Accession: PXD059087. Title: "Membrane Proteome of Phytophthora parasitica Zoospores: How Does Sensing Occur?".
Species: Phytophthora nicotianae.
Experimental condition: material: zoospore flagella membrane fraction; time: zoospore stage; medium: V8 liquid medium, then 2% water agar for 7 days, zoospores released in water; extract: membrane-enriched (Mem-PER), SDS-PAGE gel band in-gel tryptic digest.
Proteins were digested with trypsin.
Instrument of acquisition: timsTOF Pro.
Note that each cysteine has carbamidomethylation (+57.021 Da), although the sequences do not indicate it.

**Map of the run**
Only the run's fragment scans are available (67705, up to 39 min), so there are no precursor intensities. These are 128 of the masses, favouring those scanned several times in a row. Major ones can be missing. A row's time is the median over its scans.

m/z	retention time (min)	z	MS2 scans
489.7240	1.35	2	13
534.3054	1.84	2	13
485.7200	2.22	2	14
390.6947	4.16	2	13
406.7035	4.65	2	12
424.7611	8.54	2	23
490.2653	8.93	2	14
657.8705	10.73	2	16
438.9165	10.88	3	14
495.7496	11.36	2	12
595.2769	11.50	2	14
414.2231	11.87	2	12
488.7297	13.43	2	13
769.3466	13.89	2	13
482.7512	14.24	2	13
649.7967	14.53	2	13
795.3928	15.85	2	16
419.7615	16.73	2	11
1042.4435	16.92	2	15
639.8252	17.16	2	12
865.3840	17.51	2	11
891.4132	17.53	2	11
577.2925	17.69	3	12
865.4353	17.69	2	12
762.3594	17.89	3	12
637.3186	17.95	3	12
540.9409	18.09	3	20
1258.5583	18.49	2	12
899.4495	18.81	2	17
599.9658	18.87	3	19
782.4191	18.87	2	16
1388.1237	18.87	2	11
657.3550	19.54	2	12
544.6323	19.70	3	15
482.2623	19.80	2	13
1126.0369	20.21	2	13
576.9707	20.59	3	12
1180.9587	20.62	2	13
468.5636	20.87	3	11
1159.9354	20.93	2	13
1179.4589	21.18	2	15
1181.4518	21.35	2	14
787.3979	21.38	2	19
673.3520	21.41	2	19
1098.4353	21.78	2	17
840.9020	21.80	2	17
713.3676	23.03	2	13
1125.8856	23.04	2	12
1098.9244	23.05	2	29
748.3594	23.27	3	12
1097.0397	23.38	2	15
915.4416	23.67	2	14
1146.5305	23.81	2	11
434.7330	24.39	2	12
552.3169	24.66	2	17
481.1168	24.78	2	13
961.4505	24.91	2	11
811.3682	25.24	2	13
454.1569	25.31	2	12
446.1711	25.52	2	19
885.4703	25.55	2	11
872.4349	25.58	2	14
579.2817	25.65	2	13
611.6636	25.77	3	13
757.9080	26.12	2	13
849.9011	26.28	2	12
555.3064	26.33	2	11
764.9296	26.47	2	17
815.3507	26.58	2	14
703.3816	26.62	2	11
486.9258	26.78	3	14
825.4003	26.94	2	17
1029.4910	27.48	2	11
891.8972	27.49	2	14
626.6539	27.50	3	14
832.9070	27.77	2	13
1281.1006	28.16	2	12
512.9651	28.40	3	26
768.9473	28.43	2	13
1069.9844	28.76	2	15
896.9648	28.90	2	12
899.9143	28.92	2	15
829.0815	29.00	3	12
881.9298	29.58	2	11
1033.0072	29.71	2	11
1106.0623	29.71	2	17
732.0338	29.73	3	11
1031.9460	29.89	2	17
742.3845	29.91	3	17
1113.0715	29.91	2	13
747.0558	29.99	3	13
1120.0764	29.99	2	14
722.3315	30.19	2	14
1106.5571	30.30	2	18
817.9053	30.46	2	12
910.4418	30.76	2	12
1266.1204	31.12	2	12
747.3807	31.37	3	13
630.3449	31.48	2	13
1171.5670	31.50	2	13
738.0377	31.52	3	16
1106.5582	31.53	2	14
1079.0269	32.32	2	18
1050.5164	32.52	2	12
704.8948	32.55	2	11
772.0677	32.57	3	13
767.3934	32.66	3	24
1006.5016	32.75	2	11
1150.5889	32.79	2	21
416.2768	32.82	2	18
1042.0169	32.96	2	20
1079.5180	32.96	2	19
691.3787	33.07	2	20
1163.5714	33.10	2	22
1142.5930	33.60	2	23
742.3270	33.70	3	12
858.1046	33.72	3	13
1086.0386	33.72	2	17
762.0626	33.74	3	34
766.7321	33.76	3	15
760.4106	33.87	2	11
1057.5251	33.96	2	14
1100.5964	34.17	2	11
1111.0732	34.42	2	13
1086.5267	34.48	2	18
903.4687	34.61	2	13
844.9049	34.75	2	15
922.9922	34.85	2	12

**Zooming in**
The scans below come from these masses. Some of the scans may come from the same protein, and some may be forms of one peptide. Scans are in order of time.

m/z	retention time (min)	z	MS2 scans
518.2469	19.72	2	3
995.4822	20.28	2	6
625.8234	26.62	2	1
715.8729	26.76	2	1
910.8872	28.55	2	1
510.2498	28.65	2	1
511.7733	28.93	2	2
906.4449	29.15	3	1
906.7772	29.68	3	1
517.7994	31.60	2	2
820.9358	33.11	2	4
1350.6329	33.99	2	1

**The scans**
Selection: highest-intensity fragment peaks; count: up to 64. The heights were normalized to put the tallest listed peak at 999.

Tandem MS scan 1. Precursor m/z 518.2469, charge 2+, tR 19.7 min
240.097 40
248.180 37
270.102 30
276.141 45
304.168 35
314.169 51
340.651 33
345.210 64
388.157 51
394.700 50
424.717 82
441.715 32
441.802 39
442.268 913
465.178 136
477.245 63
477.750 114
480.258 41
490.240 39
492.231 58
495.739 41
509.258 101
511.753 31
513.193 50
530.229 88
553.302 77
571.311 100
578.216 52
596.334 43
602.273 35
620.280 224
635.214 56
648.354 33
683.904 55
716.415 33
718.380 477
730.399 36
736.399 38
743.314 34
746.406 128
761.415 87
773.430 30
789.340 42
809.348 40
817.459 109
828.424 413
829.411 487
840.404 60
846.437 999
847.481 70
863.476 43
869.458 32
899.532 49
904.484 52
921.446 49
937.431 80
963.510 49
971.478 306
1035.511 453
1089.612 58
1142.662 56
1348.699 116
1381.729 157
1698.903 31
Best hit: (+42.01)-M(+15.99)QFEPPTK (99%)
From: Transmembrane protein (L914_12510, W2N241)
Explained peaks:
- 345.210: y3
- 442.268: y4
- 465.178: b3
- 530.229: b4-CH4SO
- 553.302: y5-H2O
- 571.311: y5
- 718.380: y6
- 828.424: y7-H2O
- 829.411: y7-NH3
- 846.437: y7

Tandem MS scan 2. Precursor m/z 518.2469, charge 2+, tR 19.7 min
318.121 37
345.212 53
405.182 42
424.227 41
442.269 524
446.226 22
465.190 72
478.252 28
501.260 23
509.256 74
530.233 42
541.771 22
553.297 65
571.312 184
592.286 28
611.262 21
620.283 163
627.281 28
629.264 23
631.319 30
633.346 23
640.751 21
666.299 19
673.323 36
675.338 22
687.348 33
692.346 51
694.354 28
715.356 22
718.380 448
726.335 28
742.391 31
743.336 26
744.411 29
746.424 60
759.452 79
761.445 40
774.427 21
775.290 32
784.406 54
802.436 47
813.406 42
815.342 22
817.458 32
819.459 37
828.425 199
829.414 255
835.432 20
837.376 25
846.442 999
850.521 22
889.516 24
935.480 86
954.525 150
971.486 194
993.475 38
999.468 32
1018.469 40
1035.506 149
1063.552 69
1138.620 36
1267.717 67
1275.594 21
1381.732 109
Same precursor as scan 1 and at about the same time. Recurring here: that scan's y3, y4, y5, y6 and y7.
Best hit: (+42.01)-M(+15.99)QFEPPTK (99%)
From: Transmembrane protein (L914_12510, W2N241)
Explained peaks:
- 345.212: y3
- 405.182: int(QFE)
- 442.269: y4
- 553.297: y5-H2O
- 571.312: y5
- 627.281: b5-CH4SO
- 718.380: y6
- 828.425: y7-H2O
- 829.414: y7-NH3
- 846.442: y7

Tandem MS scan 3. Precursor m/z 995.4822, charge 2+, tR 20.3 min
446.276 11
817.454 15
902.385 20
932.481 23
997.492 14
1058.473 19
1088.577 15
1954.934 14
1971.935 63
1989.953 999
Best hit: IADGDNSTQGVDSNGIITGR (60%); alternatively other (40%)
From: Transmembrane protein (L914_12510, W2N241), if the peptide is right
Explained peaks:
- 446.276: y4
- 817.454: y8
- 902.385: b9
- 932.481: y9
- 1058.473: b11
- 1088.577: y11
- 1989.953: p

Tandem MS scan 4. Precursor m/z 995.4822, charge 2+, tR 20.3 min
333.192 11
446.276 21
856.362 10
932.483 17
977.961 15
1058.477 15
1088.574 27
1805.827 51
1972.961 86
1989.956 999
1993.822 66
Best hit: IADGDNSTQGVDSNGIITGR (90%)
From: Transmembrane protein (L914_12510, W2N241)
Explained peaks:
- 333.192: y3
- 446.276: y4
- 932.483: y9
- 1058.477: b11
- 1088.574: y11
- 1805.827: y18
- 1989.956: p

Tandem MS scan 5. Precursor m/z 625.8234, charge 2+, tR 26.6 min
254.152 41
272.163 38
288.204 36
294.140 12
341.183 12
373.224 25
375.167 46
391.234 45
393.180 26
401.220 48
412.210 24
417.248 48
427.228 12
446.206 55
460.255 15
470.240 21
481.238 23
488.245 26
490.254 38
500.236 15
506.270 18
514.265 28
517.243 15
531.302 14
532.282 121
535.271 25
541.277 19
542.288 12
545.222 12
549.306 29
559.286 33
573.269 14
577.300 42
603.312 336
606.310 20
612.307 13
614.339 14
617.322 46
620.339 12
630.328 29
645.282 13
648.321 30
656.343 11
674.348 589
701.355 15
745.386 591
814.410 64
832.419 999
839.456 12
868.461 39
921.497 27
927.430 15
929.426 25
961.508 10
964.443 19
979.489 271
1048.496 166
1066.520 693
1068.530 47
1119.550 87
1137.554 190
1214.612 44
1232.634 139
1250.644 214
Best hit: LASFSAAADELR (99%)
From: Adipocyte plasma membrane-associated protein (AM587_10004961, W2J1P1)
Explained peaks:
- 254.152: b3-H2O
- 272.163: b3
- 288.204: y2
- 393.180: int(ASFS)
- 401.220: b4-H2O
- 417.248: y3
- 481.238: y9-H2O^2
- 514.265: y4-H2O
- 549.306: a6
- 559.286: b6-H2O
- 577.300: b6
- 603.312: y5
- 630.328: b7-H2O
- 656.343: y6-H2O
- 674.348: y6
- 745.386: y7
- 814.410: y8-H2O
- 832.419: y8
- 979.489: y9
- 1066.520: y10
- 1119.550: y11-H2O
- 1137.554: y11
- 1250.644: p

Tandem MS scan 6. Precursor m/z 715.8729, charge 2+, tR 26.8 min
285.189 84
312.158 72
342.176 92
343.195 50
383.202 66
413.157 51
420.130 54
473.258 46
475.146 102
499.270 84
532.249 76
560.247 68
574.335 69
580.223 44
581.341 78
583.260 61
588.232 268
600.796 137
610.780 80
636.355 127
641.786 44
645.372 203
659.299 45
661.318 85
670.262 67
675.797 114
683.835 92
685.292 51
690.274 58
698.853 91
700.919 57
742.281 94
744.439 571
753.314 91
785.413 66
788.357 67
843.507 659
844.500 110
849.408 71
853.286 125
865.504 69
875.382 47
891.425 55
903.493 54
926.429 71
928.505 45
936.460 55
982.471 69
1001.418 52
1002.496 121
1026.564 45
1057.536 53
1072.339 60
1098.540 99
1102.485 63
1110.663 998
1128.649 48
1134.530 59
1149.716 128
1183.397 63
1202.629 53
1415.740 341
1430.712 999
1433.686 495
Best hit: CCPGLVVAQISAR (99%)
From: Transmembrane protein (L914_12510, W2N241)
Explained peaks:
- 475.146: b4
- 574.335: y5
- 588.232: b5
- 645.372: y6
- 744.439: y7
- 843.507: y8
- 1098.540: b10
- 1110.663: y11

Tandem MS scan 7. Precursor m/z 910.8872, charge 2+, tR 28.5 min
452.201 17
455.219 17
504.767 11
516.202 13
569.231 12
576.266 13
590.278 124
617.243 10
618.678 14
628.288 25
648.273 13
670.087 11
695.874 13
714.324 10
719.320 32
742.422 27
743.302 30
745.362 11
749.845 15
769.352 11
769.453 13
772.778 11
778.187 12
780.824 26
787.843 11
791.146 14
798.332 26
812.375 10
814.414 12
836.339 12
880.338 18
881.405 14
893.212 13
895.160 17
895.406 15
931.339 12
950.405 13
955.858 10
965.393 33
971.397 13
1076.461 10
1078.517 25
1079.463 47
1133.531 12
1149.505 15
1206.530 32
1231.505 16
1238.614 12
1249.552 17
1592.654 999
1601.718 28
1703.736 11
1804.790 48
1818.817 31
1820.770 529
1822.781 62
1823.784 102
Best hit: DLPECGALDMEPTCGR (99%)
From: Adipocyte plasma membrane-associated protein (AM587_10004961, W2J1P1)
Explained peaks:
- 455.219: b4
- 590.278: y5
- 719.320: y6
- 743.302: b7
- 787.843: y14-H2O^2
- 965.393: y8
- 971.397: b9
- 1149.505: y10
- 1206.530: y11
- 1231.505: b11
- 1592.654: y14
- 1820.770: p

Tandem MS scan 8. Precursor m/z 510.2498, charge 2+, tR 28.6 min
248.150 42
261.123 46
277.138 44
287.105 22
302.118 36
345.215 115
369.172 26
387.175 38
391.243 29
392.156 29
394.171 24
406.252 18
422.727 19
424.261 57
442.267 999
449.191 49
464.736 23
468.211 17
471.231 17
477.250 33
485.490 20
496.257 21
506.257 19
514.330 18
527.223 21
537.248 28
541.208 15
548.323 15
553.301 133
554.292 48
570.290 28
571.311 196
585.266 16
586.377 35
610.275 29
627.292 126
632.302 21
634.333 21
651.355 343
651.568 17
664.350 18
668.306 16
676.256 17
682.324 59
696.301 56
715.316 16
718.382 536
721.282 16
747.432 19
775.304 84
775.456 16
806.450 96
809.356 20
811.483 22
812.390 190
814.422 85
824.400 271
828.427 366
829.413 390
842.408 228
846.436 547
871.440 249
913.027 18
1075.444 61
Against scan 1, this peptide measures about 15.99 Da lighter. Recurring here: scan 1's y3, y4, y5, y6 and y7. Shifted by that mass: scan 1's b3 to 449.191.
Best hit: (+42.01)-MQFEPPTK (99%)
From: Transmembrane protein (L914_12510, W2N241)
Explained peaks:
- 302.118: b2
- 345.215: y3
- 424.261: y4-H2O
- 442.267: y4
- 449.191: b3
- 553.301: y5-H2O
- 554.292: y5-NH3
- 571.311: y5
- 718.382: y6
- 828.427: y7-H2O
- 829.413: y7-NH3
- 846.436: y7

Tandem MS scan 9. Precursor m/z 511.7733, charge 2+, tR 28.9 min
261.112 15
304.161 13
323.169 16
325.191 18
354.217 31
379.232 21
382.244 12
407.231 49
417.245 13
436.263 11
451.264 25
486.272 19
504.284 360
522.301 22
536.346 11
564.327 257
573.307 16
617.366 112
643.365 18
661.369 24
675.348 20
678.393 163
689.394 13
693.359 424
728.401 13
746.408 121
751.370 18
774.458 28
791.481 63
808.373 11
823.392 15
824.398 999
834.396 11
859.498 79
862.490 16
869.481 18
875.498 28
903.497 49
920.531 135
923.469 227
Best hit: VVMEFLER (99%)
From: Adipocyte plasma membrane-associated protein (AM587_10004961, W2J1P1)
Explained peaks:
- 304.161: y2
- 417.245: y3
- 675.348: y5-H2O
- 693.359: y5
- 824.398: y6
- 923.469: y7

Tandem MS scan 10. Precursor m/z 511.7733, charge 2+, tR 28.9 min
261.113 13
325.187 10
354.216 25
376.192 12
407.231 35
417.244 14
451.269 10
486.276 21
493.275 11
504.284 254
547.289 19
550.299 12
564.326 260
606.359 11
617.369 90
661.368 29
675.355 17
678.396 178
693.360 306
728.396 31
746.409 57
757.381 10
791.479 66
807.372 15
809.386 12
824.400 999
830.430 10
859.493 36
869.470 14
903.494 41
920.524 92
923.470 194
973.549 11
Same precursor as scan 9 and at about the same time. Recurring here: scan 9's y3, y5, y6 and y7.
Best hit: VVMEFLER (98%)
From: Adipocyte plasma membrane-associated protein (AM587_10004961, W2J1P1)
Explained peaks:
- 417.244: y3
- 547.289: y4-NH3
- 675.355: y5-H2O
- 693.360: y5
- 807.372: y6-NH3
- 824.400: y6
- 923.470: y7

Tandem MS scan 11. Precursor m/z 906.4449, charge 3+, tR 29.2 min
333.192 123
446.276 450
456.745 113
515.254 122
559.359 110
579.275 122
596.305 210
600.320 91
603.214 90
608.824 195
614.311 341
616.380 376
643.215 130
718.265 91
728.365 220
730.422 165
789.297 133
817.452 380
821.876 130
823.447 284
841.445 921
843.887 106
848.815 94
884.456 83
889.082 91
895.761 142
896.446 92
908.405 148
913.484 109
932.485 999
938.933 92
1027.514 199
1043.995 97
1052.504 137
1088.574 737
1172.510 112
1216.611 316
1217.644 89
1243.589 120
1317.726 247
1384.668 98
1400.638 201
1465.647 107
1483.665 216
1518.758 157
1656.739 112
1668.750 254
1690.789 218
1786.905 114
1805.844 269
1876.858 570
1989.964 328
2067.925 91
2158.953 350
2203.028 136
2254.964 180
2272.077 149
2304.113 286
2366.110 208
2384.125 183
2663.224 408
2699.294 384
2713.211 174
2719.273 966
Against scan 4, the neutral mass is about 727.36 Da heavier. Recurring here: that scan's y3, y4, y9, y11 and y18.
Best hit: QADVTVNIADGDNSTQGVDSNGIITGR (98%)
From: Transmembrane protein (L914_12510, W2N241)
Explained peaks:
- 333.192: y3
- 446.276: y4
- 515.254: b5
- 559.359: y5
- 596.305: b6-H2O
- 608.824: y12^2
- 614.311: b6
- 616.380: y6
- 728.365: b7
- 730.422: y7
- 817.452: y8
- 823.447: b8-H2O
- 841.445: b8
- 932.485: y9
- 938.933: y19^2
- 1027.514: b10
- 1043.995: y21-NH3^2
- 1052.504: y21^2
- 1088.574: y11
- 1216.611: y12
- 1400.638: b14
- 1483.665: b15-H2O
- 1518.758: y15
- 1668.750: b17-H2O
- 1690.789: y17
- 1805.844: y18
- 1876.858: y19
- 1989.964: y20
- 2158.953: b22
- 2203.028: y22
- 2272.077: b23
- 2304.113: y23

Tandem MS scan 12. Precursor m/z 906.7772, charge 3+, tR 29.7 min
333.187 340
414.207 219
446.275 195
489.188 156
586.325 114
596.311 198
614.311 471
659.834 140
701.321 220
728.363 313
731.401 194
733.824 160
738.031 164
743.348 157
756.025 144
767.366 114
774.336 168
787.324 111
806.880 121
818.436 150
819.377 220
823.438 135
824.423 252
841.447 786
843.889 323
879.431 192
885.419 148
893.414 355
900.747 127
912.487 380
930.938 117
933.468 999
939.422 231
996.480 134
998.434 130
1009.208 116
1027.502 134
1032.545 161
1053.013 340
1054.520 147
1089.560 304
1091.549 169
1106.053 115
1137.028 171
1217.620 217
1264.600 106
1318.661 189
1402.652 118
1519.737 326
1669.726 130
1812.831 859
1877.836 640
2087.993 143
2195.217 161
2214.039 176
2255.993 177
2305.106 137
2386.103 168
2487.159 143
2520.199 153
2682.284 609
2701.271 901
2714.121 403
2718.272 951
Relative to scan 11, the neutral mass is about 1.00 Da heavier. The peaks in common include scan 11's b6, b7, b8, b10, y3 and y4. Shifted by that mass: scan 11's y8 to 818.436, y9 to 933.468, y11 to 1089.560, y12 to 1217.620, y15 to 1519.737.
Best hit: QADVTVNIADGDNSTQGVDSN(+0.98)GIITGR (95%)
From: Transmembrane protein (L914_12510, W2N241)
Explained peaks:
- 333.187: y3
- 446.275: y4
- 596.311: b6-H2O
- 614.311: b6
- 659.834: y13^2
- 728.363: b7
- 731.401: y7
- 818.436: y8
- 823.438: b8-H2O
- 824.423: b8-NH3
- 841.447: b8
- 900.747: p-H2O^3
- 912.487: b9
- 933.468: y9
- 939.422: y19^2
- 1027.502: b10
- 1032.545: y10
- 1089.560: y11
- 1217.620: y12
- 1318.661: y13
- 1519.737: y15
- 1669.726: b17-NH3
- 1877.836: y19
- 2255.993: b23-NH3
- 2305.106: y23
- 2386.103: b24
- 2487.159: b25
- 2718.272: p

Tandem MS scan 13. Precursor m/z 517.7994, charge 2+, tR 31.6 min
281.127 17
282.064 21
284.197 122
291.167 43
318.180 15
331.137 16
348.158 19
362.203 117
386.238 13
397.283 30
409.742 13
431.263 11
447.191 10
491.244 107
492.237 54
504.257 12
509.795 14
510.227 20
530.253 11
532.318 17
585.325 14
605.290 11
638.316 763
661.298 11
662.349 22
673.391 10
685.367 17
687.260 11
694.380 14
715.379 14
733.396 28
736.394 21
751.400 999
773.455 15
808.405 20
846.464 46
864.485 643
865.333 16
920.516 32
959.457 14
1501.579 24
Best hit: GLLLFEASGK (99%)
From: Adipocyte plasma membrane-associated protein (AM587_10004961, W2J1P1)
Explained peaks:
- 284.197: b3
- 291.167: y3
- 348.158: int(FEA)
- 362.203: y4
- 397.283: b4
- 491.244: y5
- 638.316: y6
- 673.391: b6
- 733.396: y7-H2O
- 751.400: y7
- 846.464: y8-H2O
- 864.485: y8

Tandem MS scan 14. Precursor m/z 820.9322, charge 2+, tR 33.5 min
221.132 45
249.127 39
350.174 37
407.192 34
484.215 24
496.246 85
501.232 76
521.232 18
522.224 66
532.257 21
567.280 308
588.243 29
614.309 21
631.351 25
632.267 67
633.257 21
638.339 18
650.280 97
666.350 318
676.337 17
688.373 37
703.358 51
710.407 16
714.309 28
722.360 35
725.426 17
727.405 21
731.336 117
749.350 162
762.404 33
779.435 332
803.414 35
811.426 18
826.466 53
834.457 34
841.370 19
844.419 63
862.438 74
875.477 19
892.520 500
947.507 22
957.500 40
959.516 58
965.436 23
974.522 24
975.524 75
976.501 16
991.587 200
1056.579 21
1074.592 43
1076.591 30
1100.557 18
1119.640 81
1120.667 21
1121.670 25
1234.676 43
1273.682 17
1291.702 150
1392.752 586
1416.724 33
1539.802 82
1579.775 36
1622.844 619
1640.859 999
Best hit: TFTGDQVLLVADAYK (99%)
From: Adipocyte plasma membrane-associated protein (AM587_10004961, W2J1P1)
Explained peaks:
- 221.132: a2
- 249.127: b2
- 350.174: b3
- 407.192: b4
- 496.246: y4
- 522.224: b5
- 567.280: y5
- 632.267: b6-H2O
- 633.257: b6-NH3
- 650.280: b6
- 666.350: y6
- 688.373: y13-NH3^2
- 731.336: b7-H2O
- 749.350: b7
- 762.404: y7-NH3
- 779.435: y7
- 844.419: b8-H2O
- 862.438: b8
- 892.520: y8
- 957.500: b9-H2O
- 975.524: b9
- 991.587: y9
- 1056.579: b10-H2O
- 1074.592: b10
- 1119.640: y10
- 1234.676: y11
- 1273.682: y12-H2O
- 1291.702: y12
- 1392.752: y13
- 1539.802: y14
- 1640.859: p

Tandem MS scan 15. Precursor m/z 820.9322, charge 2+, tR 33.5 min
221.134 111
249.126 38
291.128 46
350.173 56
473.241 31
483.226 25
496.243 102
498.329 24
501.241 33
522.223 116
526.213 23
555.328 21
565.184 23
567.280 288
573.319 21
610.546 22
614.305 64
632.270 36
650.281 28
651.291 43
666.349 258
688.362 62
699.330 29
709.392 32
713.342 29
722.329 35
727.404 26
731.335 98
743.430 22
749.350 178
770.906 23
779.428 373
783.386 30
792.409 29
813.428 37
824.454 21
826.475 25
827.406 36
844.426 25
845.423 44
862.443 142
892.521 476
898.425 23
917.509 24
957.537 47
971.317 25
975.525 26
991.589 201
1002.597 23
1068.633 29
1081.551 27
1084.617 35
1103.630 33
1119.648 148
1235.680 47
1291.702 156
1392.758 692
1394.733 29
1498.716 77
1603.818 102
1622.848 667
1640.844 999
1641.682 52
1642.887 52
The same precursor as scan 14 and at about the same time. Recurring here: that scan's y5, y6, y7, y8, y9, y10, y12 and y13.
Best hit: TFTGDQVLLVADAYK (99%)
From: Adipocyte plasma membrane-associated protein (AM587_10004961, W2J1P1)
Explained peaks:
- 249.126: b2
- 350.173: b3
- 496.243: y4
- 522.223: b5
- 567.280: y5
- 632.270: b6-H2O
- 650.281: b6
- 666.349: y6
- 688.362: y13-NH3^2
- 731.335: b7-H2O
- 749.350: b7
- 779.428: y7
- 844.426: b8-H2O
- 862.443: b8
- 892.521: y8
- 975.525: b9
- 991.589: y9
- 1119.648: y10
- 1291.702: y12
- 1392.758: y13

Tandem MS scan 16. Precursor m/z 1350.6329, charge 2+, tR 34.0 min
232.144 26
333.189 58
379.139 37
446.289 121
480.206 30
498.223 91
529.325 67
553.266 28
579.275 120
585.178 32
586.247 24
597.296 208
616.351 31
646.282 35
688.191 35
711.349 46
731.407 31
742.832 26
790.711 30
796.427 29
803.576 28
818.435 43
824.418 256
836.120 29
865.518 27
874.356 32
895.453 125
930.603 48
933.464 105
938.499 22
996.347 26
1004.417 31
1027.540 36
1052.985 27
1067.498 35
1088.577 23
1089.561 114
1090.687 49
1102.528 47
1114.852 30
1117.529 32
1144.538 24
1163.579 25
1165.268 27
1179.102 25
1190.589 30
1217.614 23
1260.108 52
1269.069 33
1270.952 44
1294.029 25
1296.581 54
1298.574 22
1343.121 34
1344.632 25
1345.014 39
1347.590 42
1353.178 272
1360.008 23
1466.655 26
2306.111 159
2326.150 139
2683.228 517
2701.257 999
Best hit: (-17.03)-QADVTVNIADGDNSTQGVDSNGIITGR (90%)
From: Transmembrane protein (L914_12510, W2N241)
Explained peaks:
- 232.144: y2
- 333.189: y3
- 480.206: b5-H2O
- 498.223: b5
- 579.275: b6-H2O
- 597.296: b6
- 711.349: b7
- 796.427: a8
- 824.418: b8
- 895.453: b9
- 1067.498: b11
- 1088.577: y11
- 1296.581: b13
- 1466.655: b15-H2O

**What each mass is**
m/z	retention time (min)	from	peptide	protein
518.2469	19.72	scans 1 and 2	(+42.01)-M(+15.99)QFEPPTK	Transmembrane protein (W2N241)
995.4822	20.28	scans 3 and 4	IADGDNSTQGVDSNGIITGR	Transmembrane protein (W2N241)
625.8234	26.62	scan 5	LASFSAAADELR	Adipocyte plasma membrane-associated protein (W2J1P1)
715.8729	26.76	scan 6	CCPGLVVAQISAR	Transmembrane protein (W2N241)
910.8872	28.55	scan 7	DLPECGALDMEPTCGR	Adipocyte plasma membrane-associated protein (W2J1P1)
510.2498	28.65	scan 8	(+42.01)-MQFEPPTK	Transmembrane protein (W2N241)
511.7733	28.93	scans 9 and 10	VVMEFLER	Adipocyte plasma membrane-associated protein (W2J1P1)
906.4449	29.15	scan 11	QADVTVNIADGDNSTQGVDSNGIITGR	Transmembrane protein (W2N241)
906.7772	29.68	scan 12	QADVTVNIADGDNSTQGVDSN(+0.98)GIITGR	Transmembrane protein (W2N241)
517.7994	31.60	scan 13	GLLLFEASGK	Adipocyte plasma membrane-associated protein (W2J1P1)
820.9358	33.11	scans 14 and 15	TFTGDQVLLVADAYK	Adipocyte plasma membrane-associated protein (W2J1P1)
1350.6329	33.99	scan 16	(-17.03)-QADVTVNIADGDNSTQGVDSNGIITGR	Transmembrane protein (W2N241)

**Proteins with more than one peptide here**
- Scans 1, 2, 4, 6, 8, 11, 12 and 16: 4 peptides of Transmembrane protein (L914_12510, W2N241). These scans cover residues 1-35 and 56-68 of its 175 residues. Scan 3 may belong here too.
- Scans 5, 7, 9, 10, 13, 14 and 15: 5 peptides of Adipocyte plasma membrane-associated protein (AM587_10004961, W2J1P1). These scans cover residues 102-113, 121-136, 160-184 and 226-233 of its 416 residues.